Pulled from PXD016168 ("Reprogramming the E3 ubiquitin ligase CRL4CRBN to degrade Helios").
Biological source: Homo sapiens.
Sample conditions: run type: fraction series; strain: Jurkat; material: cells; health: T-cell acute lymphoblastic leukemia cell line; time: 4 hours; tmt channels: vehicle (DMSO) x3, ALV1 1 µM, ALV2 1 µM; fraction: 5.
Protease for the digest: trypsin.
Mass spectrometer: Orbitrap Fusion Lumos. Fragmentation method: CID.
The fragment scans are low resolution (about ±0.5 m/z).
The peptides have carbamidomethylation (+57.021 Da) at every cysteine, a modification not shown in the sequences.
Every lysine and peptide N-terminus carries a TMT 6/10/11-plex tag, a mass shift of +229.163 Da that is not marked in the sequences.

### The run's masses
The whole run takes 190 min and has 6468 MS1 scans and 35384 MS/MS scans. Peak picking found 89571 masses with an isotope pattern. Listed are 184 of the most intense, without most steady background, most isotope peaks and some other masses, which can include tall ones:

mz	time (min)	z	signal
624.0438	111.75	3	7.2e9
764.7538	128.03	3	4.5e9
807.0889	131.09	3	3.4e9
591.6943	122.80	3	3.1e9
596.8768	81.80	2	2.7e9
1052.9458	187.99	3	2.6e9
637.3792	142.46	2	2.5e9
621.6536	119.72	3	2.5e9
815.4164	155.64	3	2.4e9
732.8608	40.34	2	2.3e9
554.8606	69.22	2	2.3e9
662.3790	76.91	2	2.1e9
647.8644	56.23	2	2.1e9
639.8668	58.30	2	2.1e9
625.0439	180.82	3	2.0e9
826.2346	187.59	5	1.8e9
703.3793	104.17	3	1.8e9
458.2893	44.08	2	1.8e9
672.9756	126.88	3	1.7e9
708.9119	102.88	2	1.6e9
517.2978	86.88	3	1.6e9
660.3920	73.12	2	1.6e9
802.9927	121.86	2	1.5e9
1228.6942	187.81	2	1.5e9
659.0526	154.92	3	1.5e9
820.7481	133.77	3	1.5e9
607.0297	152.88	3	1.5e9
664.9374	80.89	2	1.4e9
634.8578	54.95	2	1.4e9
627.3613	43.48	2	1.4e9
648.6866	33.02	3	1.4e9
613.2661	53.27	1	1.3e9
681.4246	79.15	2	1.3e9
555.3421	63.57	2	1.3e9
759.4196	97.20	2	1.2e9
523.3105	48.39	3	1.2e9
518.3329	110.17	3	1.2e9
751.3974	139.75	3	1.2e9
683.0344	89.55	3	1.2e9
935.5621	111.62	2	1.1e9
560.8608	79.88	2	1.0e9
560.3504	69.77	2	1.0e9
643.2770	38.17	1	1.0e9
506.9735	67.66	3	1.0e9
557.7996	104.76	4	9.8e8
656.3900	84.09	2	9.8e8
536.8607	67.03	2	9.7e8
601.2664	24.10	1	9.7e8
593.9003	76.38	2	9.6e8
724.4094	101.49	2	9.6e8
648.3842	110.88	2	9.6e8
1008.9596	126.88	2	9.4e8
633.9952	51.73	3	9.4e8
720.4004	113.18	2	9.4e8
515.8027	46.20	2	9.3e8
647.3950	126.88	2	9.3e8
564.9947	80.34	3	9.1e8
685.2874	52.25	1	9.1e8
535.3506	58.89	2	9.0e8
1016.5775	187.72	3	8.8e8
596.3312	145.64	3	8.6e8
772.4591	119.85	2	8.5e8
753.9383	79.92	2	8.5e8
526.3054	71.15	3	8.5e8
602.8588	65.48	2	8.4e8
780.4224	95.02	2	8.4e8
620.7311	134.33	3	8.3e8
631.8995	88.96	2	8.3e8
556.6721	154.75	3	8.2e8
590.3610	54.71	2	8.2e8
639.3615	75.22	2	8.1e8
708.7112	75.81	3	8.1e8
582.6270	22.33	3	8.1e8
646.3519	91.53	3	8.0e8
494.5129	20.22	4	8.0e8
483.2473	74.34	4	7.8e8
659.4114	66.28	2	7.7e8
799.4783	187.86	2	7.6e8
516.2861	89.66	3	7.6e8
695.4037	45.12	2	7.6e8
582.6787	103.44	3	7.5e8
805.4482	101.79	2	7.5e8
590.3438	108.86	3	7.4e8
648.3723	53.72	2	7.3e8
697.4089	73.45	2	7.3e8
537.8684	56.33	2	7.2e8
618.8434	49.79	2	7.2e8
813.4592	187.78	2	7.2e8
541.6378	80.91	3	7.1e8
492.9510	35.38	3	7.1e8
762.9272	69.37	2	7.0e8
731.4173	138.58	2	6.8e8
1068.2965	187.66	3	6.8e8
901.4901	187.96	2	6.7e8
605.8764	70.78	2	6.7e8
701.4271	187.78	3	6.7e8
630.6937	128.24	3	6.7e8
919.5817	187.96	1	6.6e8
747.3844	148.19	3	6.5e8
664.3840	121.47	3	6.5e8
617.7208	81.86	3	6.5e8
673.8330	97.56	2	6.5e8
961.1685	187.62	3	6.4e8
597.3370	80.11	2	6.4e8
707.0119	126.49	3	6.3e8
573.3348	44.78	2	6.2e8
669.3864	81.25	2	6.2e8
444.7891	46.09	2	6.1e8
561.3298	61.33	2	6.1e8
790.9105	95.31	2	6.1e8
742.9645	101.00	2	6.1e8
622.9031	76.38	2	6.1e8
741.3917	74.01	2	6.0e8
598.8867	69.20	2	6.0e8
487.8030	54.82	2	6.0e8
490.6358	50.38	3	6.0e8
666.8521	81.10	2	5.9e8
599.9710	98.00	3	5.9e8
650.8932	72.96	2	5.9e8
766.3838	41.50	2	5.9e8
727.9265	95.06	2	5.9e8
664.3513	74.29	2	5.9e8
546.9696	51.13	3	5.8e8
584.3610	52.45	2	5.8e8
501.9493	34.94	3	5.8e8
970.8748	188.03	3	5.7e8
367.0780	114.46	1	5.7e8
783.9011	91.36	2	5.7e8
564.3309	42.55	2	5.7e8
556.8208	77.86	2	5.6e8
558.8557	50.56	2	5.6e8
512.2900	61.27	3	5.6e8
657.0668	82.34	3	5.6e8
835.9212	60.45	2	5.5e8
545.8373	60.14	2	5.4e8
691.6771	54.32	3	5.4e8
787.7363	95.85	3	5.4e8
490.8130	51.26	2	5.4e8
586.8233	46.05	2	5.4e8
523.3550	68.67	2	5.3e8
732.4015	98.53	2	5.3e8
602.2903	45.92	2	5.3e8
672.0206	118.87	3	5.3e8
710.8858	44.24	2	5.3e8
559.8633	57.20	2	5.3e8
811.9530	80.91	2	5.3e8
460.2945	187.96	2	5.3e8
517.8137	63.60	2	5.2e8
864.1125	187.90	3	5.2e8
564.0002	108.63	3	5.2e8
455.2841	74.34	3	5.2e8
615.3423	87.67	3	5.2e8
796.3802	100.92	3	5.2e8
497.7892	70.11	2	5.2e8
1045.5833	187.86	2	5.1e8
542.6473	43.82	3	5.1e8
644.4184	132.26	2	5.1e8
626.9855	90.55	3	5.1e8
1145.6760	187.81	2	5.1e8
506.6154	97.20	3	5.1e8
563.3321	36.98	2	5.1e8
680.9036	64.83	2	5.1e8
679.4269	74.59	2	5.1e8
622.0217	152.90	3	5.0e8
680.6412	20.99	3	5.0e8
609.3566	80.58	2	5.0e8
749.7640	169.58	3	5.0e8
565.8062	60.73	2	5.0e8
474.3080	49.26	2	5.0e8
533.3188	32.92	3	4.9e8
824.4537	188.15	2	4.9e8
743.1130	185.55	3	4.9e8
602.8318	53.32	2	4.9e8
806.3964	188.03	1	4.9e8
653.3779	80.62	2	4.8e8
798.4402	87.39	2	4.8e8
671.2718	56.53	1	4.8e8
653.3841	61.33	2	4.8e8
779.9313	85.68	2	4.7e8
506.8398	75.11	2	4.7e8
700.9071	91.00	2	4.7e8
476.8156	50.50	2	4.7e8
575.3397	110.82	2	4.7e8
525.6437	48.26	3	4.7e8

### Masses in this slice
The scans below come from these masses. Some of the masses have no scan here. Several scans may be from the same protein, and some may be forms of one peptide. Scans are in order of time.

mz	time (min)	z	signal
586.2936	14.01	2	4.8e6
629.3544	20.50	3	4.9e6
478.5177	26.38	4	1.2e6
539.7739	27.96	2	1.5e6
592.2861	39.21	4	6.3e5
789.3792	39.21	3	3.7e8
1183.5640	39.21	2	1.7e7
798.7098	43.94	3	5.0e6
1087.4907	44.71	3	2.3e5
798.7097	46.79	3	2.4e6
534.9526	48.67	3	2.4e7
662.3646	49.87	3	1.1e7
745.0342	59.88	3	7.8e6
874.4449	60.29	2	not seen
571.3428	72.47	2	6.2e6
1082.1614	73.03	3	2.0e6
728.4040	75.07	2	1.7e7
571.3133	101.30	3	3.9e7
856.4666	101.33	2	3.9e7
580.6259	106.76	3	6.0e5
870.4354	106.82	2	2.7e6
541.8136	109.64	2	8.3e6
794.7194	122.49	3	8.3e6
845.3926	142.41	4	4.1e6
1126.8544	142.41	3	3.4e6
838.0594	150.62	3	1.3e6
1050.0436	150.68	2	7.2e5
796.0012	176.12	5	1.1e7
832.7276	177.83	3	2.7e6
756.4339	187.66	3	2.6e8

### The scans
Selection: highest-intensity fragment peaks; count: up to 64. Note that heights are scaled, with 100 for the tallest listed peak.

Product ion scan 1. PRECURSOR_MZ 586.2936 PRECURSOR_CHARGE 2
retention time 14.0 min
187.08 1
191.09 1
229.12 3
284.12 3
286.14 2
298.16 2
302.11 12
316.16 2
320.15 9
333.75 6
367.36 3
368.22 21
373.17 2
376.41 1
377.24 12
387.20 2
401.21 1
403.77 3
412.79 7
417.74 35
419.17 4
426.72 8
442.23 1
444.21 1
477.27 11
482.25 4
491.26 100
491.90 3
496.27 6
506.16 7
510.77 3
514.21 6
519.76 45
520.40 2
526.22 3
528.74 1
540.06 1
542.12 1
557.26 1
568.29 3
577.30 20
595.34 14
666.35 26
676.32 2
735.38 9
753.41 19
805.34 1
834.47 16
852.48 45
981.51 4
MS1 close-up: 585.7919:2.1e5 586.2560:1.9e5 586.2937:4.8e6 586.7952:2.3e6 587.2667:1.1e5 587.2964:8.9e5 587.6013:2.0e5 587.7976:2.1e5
Peaks accounted for:
* 191.09 = y2
* 320.15 = y3
* 419.17 = y4
* 506.16 = y5
* 676.32 = y7
* 367.36 = b1
* 496.27 = b2
* 595.34 = b3
* 666.35 = b4
* 333.75 = b4++
* 753.41 = b5
* 377.24 = b5++
* 852.48 = b6
* 426.72 = b6++
* 981.51 = b7
* 491.26 = b7++
* 519.76 = b8++
* 302.11 = y3-H2O
* 401.21 = y4-H2O
* 735.38 = b5-H2O
* 368.22 = b5-H2O++
* 834.47 = b6-H2O
* 417.74 = b6-H2O++
Peptide: HEVASVEGD (prob. 0.99)
Protein: Nondiscriminating glutamyl-tRNA synthetase EARS2, mitochondrial (EARS2, Q5JPH6)

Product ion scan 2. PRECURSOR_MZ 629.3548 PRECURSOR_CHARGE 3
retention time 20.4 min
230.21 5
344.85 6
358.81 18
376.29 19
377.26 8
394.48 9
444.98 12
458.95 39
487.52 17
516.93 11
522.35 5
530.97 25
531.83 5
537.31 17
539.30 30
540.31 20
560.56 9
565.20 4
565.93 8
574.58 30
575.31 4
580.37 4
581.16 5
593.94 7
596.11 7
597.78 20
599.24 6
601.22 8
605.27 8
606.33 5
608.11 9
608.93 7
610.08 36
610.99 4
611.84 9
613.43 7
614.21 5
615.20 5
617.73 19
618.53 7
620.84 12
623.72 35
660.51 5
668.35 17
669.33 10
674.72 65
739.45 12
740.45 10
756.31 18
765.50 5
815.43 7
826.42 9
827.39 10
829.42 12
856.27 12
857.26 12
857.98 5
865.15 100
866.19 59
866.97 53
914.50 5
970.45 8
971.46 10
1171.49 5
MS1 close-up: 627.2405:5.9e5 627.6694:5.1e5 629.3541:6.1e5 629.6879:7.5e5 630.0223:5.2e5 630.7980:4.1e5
Peaks accounted for:
* 376.29 = y1
* 539.30 = y2
* 668.35 = y3
* 739.45 = y4
* 826.42 = y5
* 970.45 = y7
* 358.81 = b2++
* 394.48 = b3++
* 458.95 = b4++
* 487.52 = b5++
* 530.97 = b6++
* 574.58 = b7++
* 610.08 = b8++
* 674.72 = b9++
* 756.31 = b10++
* 623.72 = precursor-H2O+++
Peptide: KEAEGSSAEYK (prob. 0.99)
Protein: Nuclear autoantigenic sperm protein (NASP, P49321)

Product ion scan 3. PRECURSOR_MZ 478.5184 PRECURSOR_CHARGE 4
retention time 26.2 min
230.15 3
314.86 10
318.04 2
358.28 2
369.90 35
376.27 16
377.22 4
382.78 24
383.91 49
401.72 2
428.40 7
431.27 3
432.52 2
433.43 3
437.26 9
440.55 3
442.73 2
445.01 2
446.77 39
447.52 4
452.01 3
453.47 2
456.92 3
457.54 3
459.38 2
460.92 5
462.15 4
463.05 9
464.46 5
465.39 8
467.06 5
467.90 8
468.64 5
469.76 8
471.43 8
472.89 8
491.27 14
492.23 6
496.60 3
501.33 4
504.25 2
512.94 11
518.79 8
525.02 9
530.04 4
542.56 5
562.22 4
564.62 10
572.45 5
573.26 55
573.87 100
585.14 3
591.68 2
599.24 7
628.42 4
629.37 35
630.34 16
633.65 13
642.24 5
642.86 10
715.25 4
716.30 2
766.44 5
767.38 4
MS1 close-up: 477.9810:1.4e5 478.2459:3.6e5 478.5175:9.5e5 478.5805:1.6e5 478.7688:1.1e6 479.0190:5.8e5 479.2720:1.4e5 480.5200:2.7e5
Peaks accounted for:
* 376.27 = y1
* 491.27 = y2
* 628.42 = y3
* 314.86 = y3++
* 525.02 = y7++
* 573.26 = y8++
* 382.78 = y8+++
* 501.33 = b3
* 572.45 = b4
* 629.37 = b5
* 766.44 = b6
* 383.91 = b6++
* 512.94 = b13+++
* 377.22 = y1 13C
* 492.23 = y2 13C
* 630.34 = b5 13C
Peptide: SLAAGHPGYISHDK (prob. 0.99)
Protein: Folliculin (FLCN, Q8NFG4)

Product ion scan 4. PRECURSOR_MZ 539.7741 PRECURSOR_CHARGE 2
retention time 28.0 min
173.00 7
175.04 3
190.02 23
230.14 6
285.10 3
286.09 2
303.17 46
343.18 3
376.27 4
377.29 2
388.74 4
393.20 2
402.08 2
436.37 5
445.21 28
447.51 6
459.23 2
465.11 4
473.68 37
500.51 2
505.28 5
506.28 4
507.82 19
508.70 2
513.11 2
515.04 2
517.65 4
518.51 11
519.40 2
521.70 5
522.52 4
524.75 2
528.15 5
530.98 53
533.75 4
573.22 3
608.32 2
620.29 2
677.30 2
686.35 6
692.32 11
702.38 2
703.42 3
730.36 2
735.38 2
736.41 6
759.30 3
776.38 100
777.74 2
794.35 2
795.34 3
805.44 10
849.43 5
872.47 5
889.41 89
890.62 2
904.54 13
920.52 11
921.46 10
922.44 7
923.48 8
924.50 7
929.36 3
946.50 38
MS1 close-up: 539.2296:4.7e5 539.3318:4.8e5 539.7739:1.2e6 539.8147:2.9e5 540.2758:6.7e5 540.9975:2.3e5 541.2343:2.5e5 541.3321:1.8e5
Peaks accounted for:
* 190.02 = y2
* 303.17 = y3
* 459.23 = y5
* 573.22 = y6
* 702.38 = y7
* 506.28 = b2
* 620.29 = b3
* 677.30 = b4
* 776.38 = b5
* 889.41 = b6
* 946.50 = b7
* 173.00 = y2-NH3
* 285.10 = y3-H2O
* 759.30 = b5-NH3
* 872.47 = b6-NH3
* 530.98 = precursor-H2O++
Peptide: M[Oxidation]ENGVLGN (prob. 0.99)
Protein: Nuclear autoantigenic sperm protein (NASP, P49321)

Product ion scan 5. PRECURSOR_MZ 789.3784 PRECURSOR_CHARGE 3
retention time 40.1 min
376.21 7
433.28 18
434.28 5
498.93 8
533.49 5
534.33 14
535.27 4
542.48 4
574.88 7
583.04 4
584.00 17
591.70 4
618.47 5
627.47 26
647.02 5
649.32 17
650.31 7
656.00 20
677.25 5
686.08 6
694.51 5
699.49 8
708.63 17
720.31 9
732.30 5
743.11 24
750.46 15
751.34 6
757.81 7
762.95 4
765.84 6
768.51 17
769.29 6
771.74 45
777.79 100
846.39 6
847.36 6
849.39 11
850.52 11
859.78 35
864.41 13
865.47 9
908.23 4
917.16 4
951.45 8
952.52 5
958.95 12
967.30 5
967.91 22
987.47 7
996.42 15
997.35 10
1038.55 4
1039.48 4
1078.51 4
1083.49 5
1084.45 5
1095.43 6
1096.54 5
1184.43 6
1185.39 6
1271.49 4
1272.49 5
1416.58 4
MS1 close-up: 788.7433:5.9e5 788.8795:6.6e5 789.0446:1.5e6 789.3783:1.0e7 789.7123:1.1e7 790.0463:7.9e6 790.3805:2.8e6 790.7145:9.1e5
Peaks accounted for:
* 376.21 = y1
* 433.28 = y2
* 534.33 = y3
* 649.32 = y4
* 750.46 = y5
* 864.41 = y6
* 951.45 = y7
* 1038.55 = y8
* 1095.43 = y9
* 591.70 = y10++
* 720.31 = b5
* 849.39 = b6
* 996.42 = b7
* 1083.49 = b8
* 1184.43 = b9
* 1271.49 = b10
* 708.63 = b12++
* 859.78 = b15++
* 967.91 = b17++
* 732.30 = y5-H2O
* 846.39 = y6-H2O
* 1078.51 = y9-NH3
* 584.00 = b9-H2O++
* 627.47 = b10-H2O++
* 656.00 = b11-H2O++
* 850.52 = b15-H2O++
* 434.28 = y2 13C
* 535.27 = y3 13C
* 650.31 = y4 13C
* 751.34 = y5 13C
* 865.47 = y6 13C
* 952.52 = y7 13C
* 997.35 = b7 13C
* 1096.54 = y9 13C
Peptide: SCSGVEFSTSGSSNTDTGK (prob. 0.99)
Protein: Non-selective voltage-gated ion channel VDAC2 (VDAC2, P45880)

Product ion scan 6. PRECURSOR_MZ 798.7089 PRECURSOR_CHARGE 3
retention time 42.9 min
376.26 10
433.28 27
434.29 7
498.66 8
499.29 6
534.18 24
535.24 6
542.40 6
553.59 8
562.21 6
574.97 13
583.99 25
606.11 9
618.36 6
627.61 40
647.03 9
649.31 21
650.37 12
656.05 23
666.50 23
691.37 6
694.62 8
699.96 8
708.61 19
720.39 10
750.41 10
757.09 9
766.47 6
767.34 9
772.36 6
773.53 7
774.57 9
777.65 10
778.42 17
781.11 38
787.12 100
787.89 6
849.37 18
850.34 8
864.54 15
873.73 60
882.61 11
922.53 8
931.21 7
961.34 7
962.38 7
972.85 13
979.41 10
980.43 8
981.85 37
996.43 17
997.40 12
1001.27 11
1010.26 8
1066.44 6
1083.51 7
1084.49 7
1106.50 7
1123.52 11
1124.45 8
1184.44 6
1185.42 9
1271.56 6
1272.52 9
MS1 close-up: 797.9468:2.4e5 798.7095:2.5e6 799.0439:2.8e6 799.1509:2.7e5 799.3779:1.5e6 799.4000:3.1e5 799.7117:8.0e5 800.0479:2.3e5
Compared with scan 5, this peptide measures about 27.99 Da heavier. Shared peaks include that scan's b8, b9, b10, b12++, y1, y2, y4 and y5. Moved by the same mass, divided by the ion's charge: scan 5's b15++ to 873.73, b17++ to 981.85, y7 to 979.41, y8 to 1066.44, y9 to 1123.52.
Peaks accounted for:
* 376.26 = y1
* 433.28 = y2
* 649.31 = y4
* 750.41 = y5
* 979.41 = y7
* 1066.44 = y8
* 1123.52 = y9
* 562.21 = y9++
* 606.11 = y10++
* 773.53 = y13++
* 720.39 = b5
* 849.37 = b6
* 996.43 = b7
* 1083.51 = b8
* 1184.44 = b9
* 1271.56 = b10
* 708.61 = b12++
* 873.73 = b15++
* 981.85 = b17++
* 962.38 = y7-NH3
* 1106.50 = y9-NH3
* 583.99 = b9-H2O++
* 627.61 = b10-H2O++
* 534.18 = y3 or y8++
* 656.05 = b11-H2O++ or y11++
* 864.54 = y6 or b15-H2O++
* 434.29 = y2 13C
* 850.34 = b6 13C
* 980.43 = y7 13C
* 997.40 = b7 13C
* 1124.45 = y9 13C
Peptide: SCSGVEFSTSGSS[Formyl]NTDTGK (prob. 0.75) or SCSGVEFSTSGSSNT[Formyl]DTGK (prob. 0.10)
The fragments leave the site open.
Protein: Non-selective voltage-gated ion channel VDAC2 (VDAC2, P45880)

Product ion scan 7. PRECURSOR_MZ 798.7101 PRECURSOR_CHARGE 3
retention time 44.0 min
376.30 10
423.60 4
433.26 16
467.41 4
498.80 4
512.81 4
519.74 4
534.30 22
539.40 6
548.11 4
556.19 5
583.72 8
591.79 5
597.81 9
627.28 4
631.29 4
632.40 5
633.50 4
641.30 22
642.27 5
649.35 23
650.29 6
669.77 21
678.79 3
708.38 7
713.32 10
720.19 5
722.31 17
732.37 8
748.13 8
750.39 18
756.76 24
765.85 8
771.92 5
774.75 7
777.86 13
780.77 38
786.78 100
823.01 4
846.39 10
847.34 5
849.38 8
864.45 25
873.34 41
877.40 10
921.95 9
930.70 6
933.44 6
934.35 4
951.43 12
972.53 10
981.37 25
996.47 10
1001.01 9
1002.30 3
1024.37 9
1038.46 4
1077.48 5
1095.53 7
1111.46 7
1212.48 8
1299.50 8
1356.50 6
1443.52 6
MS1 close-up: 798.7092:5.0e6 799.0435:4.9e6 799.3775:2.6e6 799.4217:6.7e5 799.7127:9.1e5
Relative to scan 5, this peptide measures about 28.00 Da heavier. The peaks in common include that scan's y3, y4, y5, y6, y7, y8, y9 and y10++. Shifted by that mass, divided by the ion's charge: scan 5's b8 to 1111.46, b9 to 1212.48, b10 to 1299.50, b12++ to 722.31, b15++ to 873.34.
Peaks accounted for:
* 376.30 = y1
* 433.26 = y2
* 534.30 = y3
* 649.35 = y4
* 750.39 = y5
* 864.45 = y6
* 951.43 = y7
* 1038.46 = y8
* 519.74 = y8++
* 1095.53 = y9
* 591.79 = y10++
* 720.19 = b5
* 849.38 = b6
* 996.47 = b7
* 1111.46 = b8
* 1212.48 = b9
* 1299.50 = b10
* 1356.50 = b11
* 678.79 = b11++
* 1443.52 = b12
* 722.31 = b12++
* 765.85 = b13++
* 823.01 = b14++
* 873.34 = b15++
* 981.37 = b17++
* 631.29 = y4-H2O
* 632.40 = y4-NH3
* 732.37 = y5-H2O
* 846.39 = y6-H2O
* 933.44 = y7-H2O
* 1077.48 = y9-H2O
* 597.81 = b9-H2O++
* 641.30 = b10-H2O++
* 669.77 = b11-H2O++
* 713.32 = b12-H2O++
* 756.76 = b13-H2O++
* 921.95 = b16-H2O++
* 972.53 = b17-H2O++
* 1001.01 = b18-H2O++
* 847.34 = y6-H2O 13C
* 934.35 = y7-H2O 13C
Peptide: SCSGVEFS[Formyl]TSGSSNTDTGK (prob. 0.80)
Protein: Non-selective voltage-gated ion channel VDAC2 (VDAC2, P45880), if the peptide is right

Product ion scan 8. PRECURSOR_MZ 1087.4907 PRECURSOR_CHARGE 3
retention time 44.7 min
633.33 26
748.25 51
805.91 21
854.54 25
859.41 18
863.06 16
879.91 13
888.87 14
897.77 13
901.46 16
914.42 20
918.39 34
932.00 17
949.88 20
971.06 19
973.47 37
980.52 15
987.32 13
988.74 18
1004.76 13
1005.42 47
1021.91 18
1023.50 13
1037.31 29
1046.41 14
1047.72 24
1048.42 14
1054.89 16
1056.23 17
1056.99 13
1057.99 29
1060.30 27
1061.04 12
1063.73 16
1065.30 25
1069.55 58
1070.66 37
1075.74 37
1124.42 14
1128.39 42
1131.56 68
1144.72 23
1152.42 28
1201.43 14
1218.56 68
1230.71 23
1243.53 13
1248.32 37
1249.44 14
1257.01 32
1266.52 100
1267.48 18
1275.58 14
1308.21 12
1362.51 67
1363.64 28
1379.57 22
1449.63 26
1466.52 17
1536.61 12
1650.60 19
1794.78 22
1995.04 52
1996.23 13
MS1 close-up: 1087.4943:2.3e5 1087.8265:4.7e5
Peaks accounted for:
* 633.33 = y6
* 748.25 = y7
* 918.39 = y9
* 1005.42 = y10
* 1152.42 = y11
* 1266.52 = y12
* 1379.57 = y13
* 1466.52 = y14
* 805.91 = y16++
* 863.06 = y17++
* 949.88 = y19++
* 1021.91 = y21++
* 1065.30 = y22++
* 1144.72 = y24++
* 1201.43 = y25++
* 859.41 = b5
* 973.47 = b6
* 1131.56 = b8
* 1218.56 = b9
* 1275.58 = b10
* 1449.63 = b12
* 1650.60 = b14
* 854.54 = b15++
* 1794.78 = b16
* 1995.04 = b18
* 1054.89 = b19++
* 1128.39 = b20++
* 1257.01 = b23++
* 901.46 = y9-NH3
* 987.32 = y10-H2O
* 888.87 = b16-H2O++
* 1248.32 = b23-H2O++
* 1536.61 = b13 or y15-NH3
* 1267.48 = y12 13C
* 1996.23 = b18 13C
Peptide: LEQQMNSASGSSSNGSSINM[Oxidation]SGIDNGEGTR (prob. 0.99)
Protein: Golgin subfamily A member 5 (GOLGA5, Q8TBA6)

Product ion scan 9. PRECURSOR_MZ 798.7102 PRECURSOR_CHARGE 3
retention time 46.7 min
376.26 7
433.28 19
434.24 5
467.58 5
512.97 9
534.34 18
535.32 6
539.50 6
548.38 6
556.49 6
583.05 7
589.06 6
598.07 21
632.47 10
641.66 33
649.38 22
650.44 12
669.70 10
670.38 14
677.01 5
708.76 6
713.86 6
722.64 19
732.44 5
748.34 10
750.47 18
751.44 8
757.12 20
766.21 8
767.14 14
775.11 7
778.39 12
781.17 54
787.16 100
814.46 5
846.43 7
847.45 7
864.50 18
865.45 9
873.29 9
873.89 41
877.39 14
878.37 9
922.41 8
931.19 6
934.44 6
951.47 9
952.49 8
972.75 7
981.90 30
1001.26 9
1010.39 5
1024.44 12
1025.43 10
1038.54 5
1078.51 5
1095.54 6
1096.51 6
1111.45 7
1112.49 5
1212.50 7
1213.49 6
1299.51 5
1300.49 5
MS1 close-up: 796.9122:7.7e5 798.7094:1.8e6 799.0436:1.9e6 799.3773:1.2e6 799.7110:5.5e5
Compared with scan 5, the neutral mass is about 28.00 Da heavier. The peaks in common include that scan's y2, y3, y4, y5, y6, y7, y8 and y9. Moved by the same mass: scan 5's b5 to 748.34, b6 to 877.39, b7 to 1024.44, b8 to 1111.45, b9 to 1212.50.
Peaks accounted for:
* 376.26 = y1
* 433.28 = y2
* 534.34 = y3
* 649.38 = y4
* 750.47 = y5
* 864.50 = y6
* 951.47 = y7
* 1038.54 = y8
* 1095.54 = y9
* 548.38 = y9++
* 748.34 = b5
* 877.39 = b6
* 1024.44 = b7
* 512.97 = b7++
* 1111.45 = b8
* 1212.50 = b9
* 1299.51 = b10
* 722.64 = b12++
* 766.21 = b13++
* 981.90 = b17++
* 732.44 = y5-H2O
* 846.43 = y6-H2O
* 847.45 = y6-NH3
* 934.44 = y7-NH3
* 1078.51 = y9-NH3
* 669.70 = b11-H2O++
* 757.12 = b13-H2O++
* 873.29 = b15++ or y15++
* 434.24 = y2 13C
* 535.32 = y3 13C
* 751.44 = y5 13C
* 865.45 = y6 13C
* 878.37 = b6 13C
* 1112.49 = b8 13C
* 1213.49 = b9 13C
Peptide: S[Formyl]CSGVEFSTSGSSNTDTGK (prob. 0.60) or SCS[Formyl]GVEFSTSGSSNTDTGK (prob. 0.30)
The fragments leave the site open.
Protein: Non-selective voltage-gated ion channel VDAC2 (VDAC2, P45880)

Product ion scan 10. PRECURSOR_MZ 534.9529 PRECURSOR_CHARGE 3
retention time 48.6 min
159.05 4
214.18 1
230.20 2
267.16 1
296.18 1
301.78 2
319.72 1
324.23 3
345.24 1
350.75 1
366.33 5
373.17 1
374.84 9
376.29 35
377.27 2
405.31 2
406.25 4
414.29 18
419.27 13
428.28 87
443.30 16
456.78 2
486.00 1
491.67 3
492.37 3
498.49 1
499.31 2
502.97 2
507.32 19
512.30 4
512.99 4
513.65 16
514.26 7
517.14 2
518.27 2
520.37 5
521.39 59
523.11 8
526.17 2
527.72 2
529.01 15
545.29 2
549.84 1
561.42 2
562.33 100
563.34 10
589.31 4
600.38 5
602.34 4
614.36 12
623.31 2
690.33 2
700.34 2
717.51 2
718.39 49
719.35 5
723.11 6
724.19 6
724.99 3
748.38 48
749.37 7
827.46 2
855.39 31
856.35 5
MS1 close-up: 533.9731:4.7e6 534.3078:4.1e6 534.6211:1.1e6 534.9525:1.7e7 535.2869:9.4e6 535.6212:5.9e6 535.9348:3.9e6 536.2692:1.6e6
Peaks accounted for:
* 376.29 = y1
* 562.33 = y2
* 748.38 = y3
* 374.84 = y3++
* 443.30 = y4++
* 589.31 = b4
* 718.39 = b5
* 855.39 = b6
* 428.28 = b6++
* 521.39 = b7++
* 614.36 = b8++
* 414.29 = b2-NH3
* 700.34 = b5-H2O
* 419.27 = b6-H2O++
* 512.30 = b7-H2O++
* 529.01 = precursor-H2O+++
* 159.05 = imm. W
* 377.27 = y1 13C
* 563.34 = y2 13C
* 719.35 = b5 13C
* 749.37 = y3 13C
* 856.35 = b6 13C
Peptide: NSGTEHWWK (prob. 0.99)
Protein: Importin-9 (IPO9, Q96P70)

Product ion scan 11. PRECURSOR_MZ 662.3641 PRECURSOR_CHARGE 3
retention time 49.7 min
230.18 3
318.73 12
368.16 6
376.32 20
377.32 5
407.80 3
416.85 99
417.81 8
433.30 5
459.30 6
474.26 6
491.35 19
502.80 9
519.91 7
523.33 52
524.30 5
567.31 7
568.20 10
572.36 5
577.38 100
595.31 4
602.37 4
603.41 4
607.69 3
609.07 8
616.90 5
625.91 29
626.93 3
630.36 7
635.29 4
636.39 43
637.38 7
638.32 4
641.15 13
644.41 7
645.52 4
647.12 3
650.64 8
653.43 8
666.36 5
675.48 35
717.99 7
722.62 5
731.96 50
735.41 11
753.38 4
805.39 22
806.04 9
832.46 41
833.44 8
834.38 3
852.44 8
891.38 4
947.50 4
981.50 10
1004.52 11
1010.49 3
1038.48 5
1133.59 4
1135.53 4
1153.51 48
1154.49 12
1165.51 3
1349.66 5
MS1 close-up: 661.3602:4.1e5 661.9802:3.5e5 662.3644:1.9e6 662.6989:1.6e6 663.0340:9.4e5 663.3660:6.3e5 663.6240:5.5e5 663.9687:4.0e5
Compared with scan 1, the neutral mass is about 813.50 Da heavier. Recurring here: scan 1's b3, b4, b5, b6, b7, b7++ and b8++. Moved by the same mass: scan 1's y2 to 1004.52 (y7 here), y3 to 1133.59 (y8 here).
Peaks accounted for:
* 376.32 = y1
* 523.33 = y2
* 636.39 = y3
* 318.73 = y3++
* 735.41 = y4
* 832.46 = y5
* 416.85 = y5++
* 947.50 = y6
* 474.26 = y6++
* 1004.52 = y7
* 502.80 = y7++
* 1133.59 = y8
* 595.31 = b3
* 666.36 = b4
* 753.38 = b5
* 852.44 = b6
* 981.50 = b7
* 491.35 = b7++
* 1038.48 = b8
* 519.91 = b8++
* 1153.51 = b9
* 577.38 = b9++
* 625.91 = b10++
* 1349.66 = b11
* 675.48 = b11++
* 731.96 = b12++
* 805.39 = b13++
* 1135.53 = b9-H2O
* 568.20 = b9-H2O++
* 524.30 = y2 13C
* 637.38 = y3 13C
* 833.44 = y5 13C
* 1154.49 = b9 13C
Peptide: HEVASVEGDPVIM[Oxidation]K (prob. 0.99)
Protein: Nondiscriminating glutamyl-tRNA synthetase EARS2, mitochondrial (EARS2, Q5JPH6)

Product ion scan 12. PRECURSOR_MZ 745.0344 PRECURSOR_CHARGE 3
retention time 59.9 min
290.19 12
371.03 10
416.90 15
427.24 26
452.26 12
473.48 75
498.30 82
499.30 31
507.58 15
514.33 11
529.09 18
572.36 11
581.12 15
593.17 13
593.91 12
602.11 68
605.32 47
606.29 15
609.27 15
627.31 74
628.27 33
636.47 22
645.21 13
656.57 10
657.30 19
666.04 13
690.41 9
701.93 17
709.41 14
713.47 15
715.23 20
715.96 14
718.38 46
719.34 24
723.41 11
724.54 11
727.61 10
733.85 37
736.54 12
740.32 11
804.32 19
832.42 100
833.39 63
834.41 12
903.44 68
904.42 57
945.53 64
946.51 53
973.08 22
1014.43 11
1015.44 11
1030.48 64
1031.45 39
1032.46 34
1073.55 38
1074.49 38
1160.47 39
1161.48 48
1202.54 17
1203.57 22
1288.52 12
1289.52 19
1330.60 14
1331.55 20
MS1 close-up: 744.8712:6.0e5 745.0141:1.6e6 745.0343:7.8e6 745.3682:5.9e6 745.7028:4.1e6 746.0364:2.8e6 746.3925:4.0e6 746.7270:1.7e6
Peaks accounted for:
* 290.19 = y2
* 427.24 = y3
* 498.30 = y4
* 627.31 = y5
* 740.32 = y6
* 903.44 = y7
* 452.26 = y7++
* 1160.47 = y9
* 581.12 = y9++
* 1288.52 = y10
* 645.21 = y10++
* 605.32 = b3
* 718.38 = b4
* 832.42 = b5
* 416.90 = b5++
* 945.53 = b6
* 1073.55 = b7
* 1202.54 = b8
* 602.11 = b8++
* 1330.60 = b9
* 666.04 = b9++
* 1030.48 = b15++
* 609.27 = y5-H2O
* 1014.43 = y8-NH3
* 690.41 = a4
* 499.30 = y4 13C
* 606.29 = b3 13C
* 628.27 = y5 13C
* 719.34 = b4 13C
* 833.39 = b5 13C
Peptide: QSCLNLQEQYLEAHDR (prob. 0.99)
Protein: Nuclear autoantigenic sperm protein (NASP, P49321)

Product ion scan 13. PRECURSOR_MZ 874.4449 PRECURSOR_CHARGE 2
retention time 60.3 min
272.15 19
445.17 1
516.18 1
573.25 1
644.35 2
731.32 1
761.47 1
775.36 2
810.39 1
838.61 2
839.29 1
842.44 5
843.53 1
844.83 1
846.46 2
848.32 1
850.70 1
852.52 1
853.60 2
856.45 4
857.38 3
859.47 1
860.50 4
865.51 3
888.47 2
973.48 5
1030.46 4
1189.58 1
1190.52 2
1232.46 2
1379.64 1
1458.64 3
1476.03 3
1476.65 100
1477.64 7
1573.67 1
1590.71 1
Peaks accounted for:
* 272.15 = y2
* 775.36 = y7
* 1232.46 = y12
* 573.25 = b4
* 644.35 = b5
* 731.32 = b6
* 860.50 = b7
* 973.48 = b8
* 1030.46 = b9
* 1476.65 = b13
* 842.44 = b7-H2O
* 1458.64 = b13-H2O
* 865.51 = precursor-H2O++
* 1477.64 = b13 13C
Peptide: SQAGASELGPFSDPR (prob. 0.99)
Protein: Runt-related transcription factor 2 (RUNX2, Q13950)

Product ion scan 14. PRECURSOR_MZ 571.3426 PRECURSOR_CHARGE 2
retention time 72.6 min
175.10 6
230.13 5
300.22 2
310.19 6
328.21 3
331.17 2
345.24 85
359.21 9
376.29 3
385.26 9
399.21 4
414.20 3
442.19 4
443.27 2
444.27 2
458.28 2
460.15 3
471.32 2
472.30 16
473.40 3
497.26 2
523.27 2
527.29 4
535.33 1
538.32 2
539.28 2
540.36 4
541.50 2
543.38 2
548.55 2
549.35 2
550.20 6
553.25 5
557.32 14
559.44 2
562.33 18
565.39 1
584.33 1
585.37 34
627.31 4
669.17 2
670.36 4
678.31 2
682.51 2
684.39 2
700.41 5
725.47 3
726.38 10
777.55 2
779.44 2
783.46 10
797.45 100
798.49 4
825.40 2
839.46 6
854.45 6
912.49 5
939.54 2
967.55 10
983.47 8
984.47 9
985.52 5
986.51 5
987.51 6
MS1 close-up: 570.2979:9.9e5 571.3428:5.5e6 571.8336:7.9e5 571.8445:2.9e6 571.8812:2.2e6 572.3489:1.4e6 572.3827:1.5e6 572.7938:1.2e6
Peaks accounted for:
* 175.10 = y1
* 345.24 = y3
* 460.15 = y4
* 557.32 = y5
* 670.36 = y6
* 783.46 = y7
* 359.21 = b1
* 472.30 = b2
* 585.37 = b3
* 797.45 = b5
* 854.45 = b6
* 967.55 = b7
* 328.21 = y3-NH3
* 442.19 = y4-H2O
* 539.28 = y5-H2O
* 540.36 = y5-NH3
* 779.44 = b5-H2O
* 331.17 = a1
* 444.27 = a2
* 939.54 = a7
* 562.33 = precursor-H2O++
* 473.40 = b2 13C
* 798.49 = b5 13C
Peptide: ELLPN[Deamidated]GLR (prob. 0.98)
Protein: Importin-9 (IPO9, Q96P70)

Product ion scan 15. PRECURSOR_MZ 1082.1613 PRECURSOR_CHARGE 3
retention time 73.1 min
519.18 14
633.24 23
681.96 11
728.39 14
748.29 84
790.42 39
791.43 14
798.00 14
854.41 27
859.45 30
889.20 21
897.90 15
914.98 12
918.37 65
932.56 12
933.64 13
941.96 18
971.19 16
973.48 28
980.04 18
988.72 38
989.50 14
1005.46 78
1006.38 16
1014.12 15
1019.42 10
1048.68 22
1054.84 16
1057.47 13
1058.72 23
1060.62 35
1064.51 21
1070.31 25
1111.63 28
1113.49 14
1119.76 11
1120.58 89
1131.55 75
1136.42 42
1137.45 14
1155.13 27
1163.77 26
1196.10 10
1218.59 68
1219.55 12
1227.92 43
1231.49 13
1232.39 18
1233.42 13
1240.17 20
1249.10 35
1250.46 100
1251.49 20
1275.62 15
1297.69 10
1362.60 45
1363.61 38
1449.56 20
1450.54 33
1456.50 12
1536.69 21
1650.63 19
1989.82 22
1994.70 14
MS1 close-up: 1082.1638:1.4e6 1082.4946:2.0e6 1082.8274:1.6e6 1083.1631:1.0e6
Relative to scan 8, this peptide measures about 15.99 Da lighter. The peaks in common include scan 8's b12, b14, b15++, b19++, y6, y7, y9 and y10. Shifted by that mass, divided by the ion's charge: that scan's b20++ to 1120.58, b23++ to 1249.10, y12 to 1250.46, y14 to 1450.54, y16++ to 798.00.
Peaks accounted for:
* 519.18 = y5
* 633.24 = y6
* 748.29 = y7
* 918.37 = y9
* 1005.46 = y10
* 1250.46 = y12
* 1450.54 = y14
* 798.00 = y16++
* 1014.12 = y21++
* 1057.47 = y22++
* 728.39 = b4
* 859.45 = b5
* 973.48 = b6
* 1060.62 = b7
* 1131.55 = b8
* 1218.59 = b9
* 1275.62 = b10
* 1362.60 = b11
* 1449.56 = b12
* 1536.69 = b13
* 1650.63 = b14
* 854.41 = b15++
* 897.90 = b16++
* 1054.84 = b19++
* 1120.58 = b20++
* 1249.10 = b23++
* 1456.50 = b27++
* 1113.49 = b8-H2O
* 932.56 = b17-H2O++
* 1111.63 = b20-H2O++
* 1155.13 = b21-H2O++
* 1240.17 = b23-H2O++
* 1297.69 = b24-H2O++
* 1136.42 = y11 or y24++
* 1006.38 = y10 13C
* 1219.55 = b9 13C
* 1251.49 = y12 13C
Peptide: LEQQMNSASGSSSNGSSINMSGIDNGEGTR (prob. 0.99)
Protein: Golgin subfamily A member 5 (GOLGA5, Q8TBA6)

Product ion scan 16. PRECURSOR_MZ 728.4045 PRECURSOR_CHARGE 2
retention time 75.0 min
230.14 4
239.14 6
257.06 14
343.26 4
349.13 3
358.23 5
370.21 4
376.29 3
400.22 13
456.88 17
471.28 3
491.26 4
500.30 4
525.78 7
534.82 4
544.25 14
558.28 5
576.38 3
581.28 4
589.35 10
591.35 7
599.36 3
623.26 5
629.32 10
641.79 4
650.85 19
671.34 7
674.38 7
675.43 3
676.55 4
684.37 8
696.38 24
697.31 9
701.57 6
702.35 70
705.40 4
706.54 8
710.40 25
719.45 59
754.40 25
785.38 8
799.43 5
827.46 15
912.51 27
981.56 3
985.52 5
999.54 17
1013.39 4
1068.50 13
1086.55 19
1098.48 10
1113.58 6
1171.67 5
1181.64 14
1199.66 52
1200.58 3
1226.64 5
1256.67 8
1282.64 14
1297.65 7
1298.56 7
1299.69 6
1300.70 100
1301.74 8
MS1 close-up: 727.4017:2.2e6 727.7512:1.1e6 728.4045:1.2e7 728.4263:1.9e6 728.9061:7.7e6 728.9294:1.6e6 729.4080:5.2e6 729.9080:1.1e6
Peaks accounted for:
* 257.06 = y2
* 370.21 = y3
* 544.25 = y5
* 754.40 = y7
* 1098.48 = y11
* 358.23 = b1
* 589.35 = b4
* 702.35 = b5
* 799.43 = b6
* 912.51 = b7
* 999.54 = b8
* 1086.55 = b9
* 1199.66 = b10
* 1300.70 = b11
* 239.14 = y2-H2O
* 684.37 = b5-H2O
* 981.56 = b8-H2O
* 1068.50 = b9-H2O
* 1181.64 = b10-H2O
* 1282.64 = b11-H2O
* 674.38 = a5
* 1171.67 = a10
* 719.45 = precursor-H2O++
* 1200.58 = b10 13C
* 1301.74 = b11 13C
Peptide: QSGSLPLSSLTH (prob. 0.99)
Protein: Origin recognition complex subunit 2 (ORC2, Q13416)

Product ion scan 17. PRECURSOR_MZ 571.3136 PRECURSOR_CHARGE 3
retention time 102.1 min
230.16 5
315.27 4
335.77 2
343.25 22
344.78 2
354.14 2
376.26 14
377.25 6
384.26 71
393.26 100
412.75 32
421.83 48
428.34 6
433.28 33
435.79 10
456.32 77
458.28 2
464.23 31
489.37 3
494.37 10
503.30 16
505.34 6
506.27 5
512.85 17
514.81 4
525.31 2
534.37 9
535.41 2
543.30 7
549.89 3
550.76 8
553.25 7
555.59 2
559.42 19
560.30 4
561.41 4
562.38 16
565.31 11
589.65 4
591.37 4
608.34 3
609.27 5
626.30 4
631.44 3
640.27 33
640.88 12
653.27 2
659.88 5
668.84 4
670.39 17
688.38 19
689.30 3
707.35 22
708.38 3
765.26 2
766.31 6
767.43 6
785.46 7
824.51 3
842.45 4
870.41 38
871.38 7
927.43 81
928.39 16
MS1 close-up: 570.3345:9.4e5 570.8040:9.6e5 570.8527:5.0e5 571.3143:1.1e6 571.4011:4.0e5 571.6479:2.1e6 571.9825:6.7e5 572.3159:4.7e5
Peaks accounted for:
* 376.26 = y1
* 433.28 = y2
* 534.37 = y3
* 591.37 = y4
* 688.38 = y5
* 785.46 = y6
* 393.26 = y6++
* 842.45 = y7
* 421.83 = y7++
* 503.30 = y8++
* 707.35 = b4
* 870.41 = b5
* 435.79 = b5++
* 927.43 = b6
* 464.23 = b6++
* 512.85 = b7++
* 640.27 = b10++
* 668.84 = b11++
* 670.39 = y5-H2O
* 767.43 = y6-H2O
* 824.51 = y7-H2O
* 494.37 = y8-H2O++
* 565.31 = precursor-H2O+++
* 535.41 = y3 13C
* 708.38 = b4 13C
* 871.38 = b5 13C
* 928.39 = b6 13C
Peptide: GCLFYGPPGTGK (prob. 0.99)
Protein: ATPase family AAA domain-containing protein 2 (ATAD2, Q6PL18) (or a close relative)

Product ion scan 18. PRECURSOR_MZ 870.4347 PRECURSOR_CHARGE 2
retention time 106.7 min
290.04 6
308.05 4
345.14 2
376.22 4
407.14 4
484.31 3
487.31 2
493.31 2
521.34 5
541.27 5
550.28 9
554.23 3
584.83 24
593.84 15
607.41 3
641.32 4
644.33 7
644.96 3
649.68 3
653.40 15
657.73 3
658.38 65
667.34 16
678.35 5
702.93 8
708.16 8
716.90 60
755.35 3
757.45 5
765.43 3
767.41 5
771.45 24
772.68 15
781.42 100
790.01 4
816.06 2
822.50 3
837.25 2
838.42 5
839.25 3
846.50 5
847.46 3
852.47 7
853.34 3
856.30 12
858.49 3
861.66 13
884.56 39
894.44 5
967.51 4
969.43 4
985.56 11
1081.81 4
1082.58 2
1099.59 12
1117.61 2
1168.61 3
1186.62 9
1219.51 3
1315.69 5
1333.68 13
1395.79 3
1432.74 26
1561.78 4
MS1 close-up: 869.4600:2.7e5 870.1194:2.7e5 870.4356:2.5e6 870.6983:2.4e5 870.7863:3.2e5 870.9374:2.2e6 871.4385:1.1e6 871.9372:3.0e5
Peaks accounted for:
* 308.05 = y2
* 407.14 = y3
* 554.23 = y4
* 755.35 = y6
* 856.30 = y7
* 969.43 = y8
* 1219.51 = y10
* 521.34 = b2
* 658.38 = b3
* 771.45 = b4
* 884.56 = b5
* 985.56 = b6
* 1099.59 = b7
* 550.28 = b7++
* 1186.62 = b8
* 593.84 = b8++
* 1333.68 = b9
* 667.34 = b9++
* 1432.74 = b10
* 716.90 = b10++
* 1561.78 = b11
* 781.42 = b11++
* 290.04 = y2-H2O
* 838.42 = y7-H2O
* 967.51 = b6-H2O
* 1168.61 = b8-H2O
* 584.83 = b8-H2O++
* 1315.69 = b9-H2O
* 493.31 = a2
* 861.66 = precursor-H2O++
Peptide: YQHLITNSFVEC (prob. 0.99)
Protein: E3 ubiquitin-protein ligase ARIH1 (ARIH1, Q9Y4X5)

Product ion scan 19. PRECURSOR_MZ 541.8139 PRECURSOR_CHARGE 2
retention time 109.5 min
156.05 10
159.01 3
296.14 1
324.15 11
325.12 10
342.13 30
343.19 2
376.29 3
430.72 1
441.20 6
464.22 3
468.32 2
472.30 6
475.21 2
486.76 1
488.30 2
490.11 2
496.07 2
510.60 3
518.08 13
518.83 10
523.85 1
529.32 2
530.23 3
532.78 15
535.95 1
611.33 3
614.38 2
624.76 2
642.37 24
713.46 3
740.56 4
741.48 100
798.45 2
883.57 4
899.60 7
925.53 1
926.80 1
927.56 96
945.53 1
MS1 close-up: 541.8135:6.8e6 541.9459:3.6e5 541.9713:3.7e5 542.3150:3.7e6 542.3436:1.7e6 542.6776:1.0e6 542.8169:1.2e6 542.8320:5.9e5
Peaks accounted for:
* 156.05 = y1
* 342.13 = y2
* 441.20 = y3
* 611.33 = y5
* 472.30 = b2
* 529.32 = b3
* 642.37 = b4
* 741.48 = b5
* 927.56 = b6
* 324.15 = y2-H2O
* 614.38 = a4
* 713.46 = a5
* 899.60 = a6
* 532.78 = precursor-H2O++
* 159.01 = imm. W
Peptide: IEGIVWH (prob. 0.85) or LEGIVWH (prob. 0.10)
Leucine and isoleucine cannot be told apart here.
Protein: RNA ligase 1 (RLIG1, Q8N999) (or a close relative)

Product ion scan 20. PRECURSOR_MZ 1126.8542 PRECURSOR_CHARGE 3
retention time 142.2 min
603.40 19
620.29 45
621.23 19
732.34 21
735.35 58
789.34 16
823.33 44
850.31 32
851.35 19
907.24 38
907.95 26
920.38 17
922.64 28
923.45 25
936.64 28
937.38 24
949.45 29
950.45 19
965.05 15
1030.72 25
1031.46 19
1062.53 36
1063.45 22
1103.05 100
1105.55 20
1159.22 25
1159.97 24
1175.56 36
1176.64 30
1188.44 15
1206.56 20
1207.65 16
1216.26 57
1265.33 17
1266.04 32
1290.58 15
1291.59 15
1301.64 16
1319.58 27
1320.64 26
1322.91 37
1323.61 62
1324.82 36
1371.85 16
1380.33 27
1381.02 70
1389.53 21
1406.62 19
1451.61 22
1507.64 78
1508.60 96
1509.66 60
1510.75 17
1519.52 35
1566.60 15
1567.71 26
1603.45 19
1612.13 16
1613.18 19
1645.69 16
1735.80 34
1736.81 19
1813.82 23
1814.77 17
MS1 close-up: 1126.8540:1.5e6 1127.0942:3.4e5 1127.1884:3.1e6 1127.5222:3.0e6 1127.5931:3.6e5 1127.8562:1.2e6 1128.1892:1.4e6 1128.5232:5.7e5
Peaks accounted for:
* 620.29 = y5
* 735.35 = y6
* 850.31 = y7
* 949.45 = y8
* 1062.53 = y9
* 1175.56 = y10
* 1290.58 = y11
* 1507.64 = y13
* 823.33 = y14++
* 907.24 = y16++
* 1030.72 = y18++
* 603.40 = b3
* 732.34 = b4
* 789.34 = b5
* 920.38 = b6
* 1105.55 = b8
* 1206.56 = b9
* 1319.58 = b10
* 1406.62 = b11
* 1566.60 = b12
* 936.64 = b15++
* 965.05 = b16++
* 1159.22 = b19++
* 1265.33 = b21++
* 1322.91 = b22++
* 1380.33 = b23++
* 1188.44 = b9-H2O
* 1301.64 = b10-H2O
* 1645.69 = b13-H2O
* 621.23 = y5 13C
* 851.35 = y7 13C
* 950.45 = y8 13C
* 1063.45 = y9 13C
* 1176.64 = y10 13C
* 1207.65 = b9 13C
* 1291.59 = y11 13C
* 1320.64 = b10 13C
Peptide: IMEEGMGQTISCPAHGCDILVDDNTVMR (prob. 0.99)
Protein: E3 ubiquitin-protein ligase ARIH1 (ARIH1, Q9Y4X5)

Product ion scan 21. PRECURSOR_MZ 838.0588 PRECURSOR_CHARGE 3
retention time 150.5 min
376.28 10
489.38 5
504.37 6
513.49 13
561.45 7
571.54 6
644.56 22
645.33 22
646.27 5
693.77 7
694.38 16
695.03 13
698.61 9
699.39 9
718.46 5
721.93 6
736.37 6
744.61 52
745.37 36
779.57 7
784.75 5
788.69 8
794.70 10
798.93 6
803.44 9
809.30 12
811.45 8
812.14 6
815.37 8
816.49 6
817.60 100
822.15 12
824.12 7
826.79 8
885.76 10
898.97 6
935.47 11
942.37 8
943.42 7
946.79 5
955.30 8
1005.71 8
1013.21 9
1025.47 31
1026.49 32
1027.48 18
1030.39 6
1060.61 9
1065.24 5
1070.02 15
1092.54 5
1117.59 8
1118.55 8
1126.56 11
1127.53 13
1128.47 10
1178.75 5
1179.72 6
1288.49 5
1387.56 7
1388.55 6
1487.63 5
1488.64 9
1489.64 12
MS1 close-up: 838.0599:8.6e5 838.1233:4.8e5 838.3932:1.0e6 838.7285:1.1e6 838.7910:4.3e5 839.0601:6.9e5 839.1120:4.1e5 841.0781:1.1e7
Peaks accounted for:
* 645.33 = y5
* 815.37 = y7
* 1025.47 = y9
* 513.49 = y9++
* 1126.56 = y10
* 779.57 = b4
* 942.37 = b5
* 644.56 = b8++
* 693.77 = b9++
* 1487.63 = b10
* 744.61 = b10++
* 504.37 = y9-H2O++
* 646.27 = y5 13C
Peptide: M[Oxidation]ICEYSEEVTPIAVEMTQH (prob. 0.90)
Protein: Importin-7 (IPO7, O95373)

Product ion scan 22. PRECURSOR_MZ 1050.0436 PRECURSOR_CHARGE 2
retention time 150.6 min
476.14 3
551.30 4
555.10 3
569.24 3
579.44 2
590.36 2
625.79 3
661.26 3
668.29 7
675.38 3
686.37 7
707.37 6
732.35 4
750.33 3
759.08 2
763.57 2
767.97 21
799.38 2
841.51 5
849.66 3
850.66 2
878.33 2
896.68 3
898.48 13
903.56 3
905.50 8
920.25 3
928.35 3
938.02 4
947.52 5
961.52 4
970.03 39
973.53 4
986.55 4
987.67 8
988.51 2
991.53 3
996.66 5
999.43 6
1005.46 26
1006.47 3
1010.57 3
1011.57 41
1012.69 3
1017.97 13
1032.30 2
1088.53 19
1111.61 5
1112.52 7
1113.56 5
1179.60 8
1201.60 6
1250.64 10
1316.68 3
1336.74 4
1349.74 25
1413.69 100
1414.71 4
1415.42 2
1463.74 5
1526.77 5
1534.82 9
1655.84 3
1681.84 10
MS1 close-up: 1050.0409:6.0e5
Peaks accounted for:
* 750.33 = y7
* 991.53 = y10
* 1088.53 = y11
* 1201.60 = y12
* 1316.68 = y13
* 579.44 = b3
* 898.48 = b6
* 1011.57 = b7
* 1179.60 = b9
* 1250.64 = b10
* 1349.74 = b11
* 1463.74 = b12
* 1534.82 = b13
* 767.97 = b13++
* 1681.84 = b14
* 970.03 = b16++
* 1005.46 = b17++
* 973.53 = y10-H2O
* 551.30 = a3
* 1012.69 = b7 13C
Peptide: HLVM[Oxidation]GDIPAAVNAFQEAA (prob. 0.99)
Protein: Nuclear autoantigenic sperm protein (NASP, P49321)

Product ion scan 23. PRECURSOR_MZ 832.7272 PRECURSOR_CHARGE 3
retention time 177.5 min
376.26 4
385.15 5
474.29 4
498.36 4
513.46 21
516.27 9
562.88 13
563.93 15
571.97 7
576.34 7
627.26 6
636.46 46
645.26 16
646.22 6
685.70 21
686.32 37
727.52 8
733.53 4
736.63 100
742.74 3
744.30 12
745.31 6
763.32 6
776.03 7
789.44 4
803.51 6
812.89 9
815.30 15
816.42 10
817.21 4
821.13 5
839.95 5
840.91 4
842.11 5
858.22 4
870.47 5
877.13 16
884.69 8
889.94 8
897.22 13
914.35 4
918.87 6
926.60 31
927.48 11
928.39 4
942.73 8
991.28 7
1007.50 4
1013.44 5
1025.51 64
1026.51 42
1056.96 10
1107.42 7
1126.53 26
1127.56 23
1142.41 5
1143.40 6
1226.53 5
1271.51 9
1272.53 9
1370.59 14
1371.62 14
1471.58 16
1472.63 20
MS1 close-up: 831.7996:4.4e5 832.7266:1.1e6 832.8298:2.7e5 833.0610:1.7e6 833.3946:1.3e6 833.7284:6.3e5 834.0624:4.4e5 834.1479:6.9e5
Compared with scan 21, this peptide measures about 15.99 Da lighter. Shared peaks include scan 21's y5, y7, y9, y9++ and y10. Shifted by that mass, divided by the ion's charge: scan 21's b4 to 763.32, b8++ to 636.46, b9++ to 685.70, b10 to 1471.58, b10++ to 736.63.
Peaks accounted for:
* 385.15 = y3
* 516.27 = y4
* 645.26 = y5
* 744.30 = y6
* 815.30 = y7
* 1025.51 = y9
* 513.46 = y9++
* 1126.53 = y10
* 563.93 = y10++
* 474.29 = b2
* 763.32 = b4
* 1013.44 = b6
* 1142.41 = b7
* 1271.51 = b8
* 636.46 = b8++
* 1370.59 = b9
* 685.70 = b9++
* 1471.58 = b10
* 736.63 = b10++
* 877.13 = b13++
* 926.60 = b14++
* 1056.96 = b16++
* 627.26 = y5-H2O
* 1007.50 = y9-H2O
* 646.22 = y5 13C
* 816.42 = y7 13C
* 1026.51 = y9 13C
* 1127.56 = y10 13C
* 1371.62 = b9 13C
Peptide: MICEYSEEVTPIAVEMTQH (prob. 0.99)
Protein: Importin-7 (IPO7, O95373)

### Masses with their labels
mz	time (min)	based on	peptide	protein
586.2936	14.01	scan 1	HEVASVEGD	EARS2
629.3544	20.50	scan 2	KEAEGSSAEYK	NASP
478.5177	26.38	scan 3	SLAAGHPGYISHDK	FLCN
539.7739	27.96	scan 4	M[Oxidation]ENGVLGN	NASP
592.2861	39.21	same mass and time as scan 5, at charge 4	SCSGVEFSTSGSSNTDTGK	VDAC2
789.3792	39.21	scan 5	SCSGVEFSTSGSSNTDTGK	VDAC2
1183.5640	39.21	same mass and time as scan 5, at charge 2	SCSGVEFSTSGSSNTDTGK	VDAC2
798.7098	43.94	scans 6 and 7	SCSGVEFS[Formyl]TSGSSNTDTGK (uncertain)	VDAC2, if the peptide is right
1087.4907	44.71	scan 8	LEQQMNSASGSSSNGSSINM[Oxidation]SGIDNGEGTR	GOLGA5
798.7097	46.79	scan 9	S[Formyl]CSGVEFSTSGSSNTDTGK (site uncertain)	VDAC2
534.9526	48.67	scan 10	NSGTEHWWK	IPO9
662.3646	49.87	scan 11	HEVASVEGDPVIM[Oxidation]K	EARS2
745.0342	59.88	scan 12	QSCLNLQEQYLEAHDR	NASP
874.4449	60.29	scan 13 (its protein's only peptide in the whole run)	SQAGASELGPFSDPR	RUNX2 (rests on one peptide)
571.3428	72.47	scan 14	ELLPN[Deamidated]GLR	IPO9
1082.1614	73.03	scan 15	LEQQMNSASGSSSNGSSINMSGIDNGEGTR	GOLGA5
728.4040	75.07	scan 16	QSGSLPLSSLTH	ORC2
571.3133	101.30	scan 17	GCLFYGPPGTGK	ATAD2 (or a close relative)
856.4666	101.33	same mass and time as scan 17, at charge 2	GCLFYGPPGTGK	ATAD2 (or a close relative)
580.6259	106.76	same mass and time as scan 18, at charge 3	YQHLITNSFVEC	ARIH1
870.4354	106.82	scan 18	YQHLITNSFVEC	ARIH1
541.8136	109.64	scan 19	IEGIVWH	RLIG1 (or a close relative)
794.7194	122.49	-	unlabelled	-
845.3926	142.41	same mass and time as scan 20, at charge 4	IMEEGMGQTISCPAHGCDILVDDNTVMR	ARIH1
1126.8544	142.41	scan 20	IMEEGMGQTISCPAHGCDILVDDNTVMR	ARIH1
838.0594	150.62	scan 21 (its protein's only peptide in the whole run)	M[Oxidation]ICEYSEEVTPIAVEMTQH	IPO7 (rests on one peptide)
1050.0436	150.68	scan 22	HLVM[Oxidation]GDIPAAVNAFQEAA	NASP
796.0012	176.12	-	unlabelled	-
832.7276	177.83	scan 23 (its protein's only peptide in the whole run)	MICEYSEEVTPIAVEMTQH	IPO7 (rests on one peptide)
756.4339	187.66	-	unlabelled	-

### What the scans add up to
- Scans 1 and 11: 2 peptides of Nondiscriminating glutamyl-tRNA synthetase EARS2, mitochondrial (EARS2, Q5JPH6). These scans cover residues 208-221 of its 523 residues.
- Scans 2, 4, 12 and 22: 4 peptides of Nuclear autoantigenic sperm protein (NASP, P49321). These scans cover residues 53-70, 101-108, 566-581 and 626-636 of its 788 residues.
- Scans 10 and 14: 2 peptides of Importin-9 (IPO9, Q96P70). These scans cover residues 111-118 and 437-445 of its 1041 residues.
- Scans 18 and 20: 2 peptides of E3 ubiquitin-protein ligase ARIH1 (ARIH1, Q9Y4X5). These scans cover residues 220-247 and 258-269 of its 557 residues.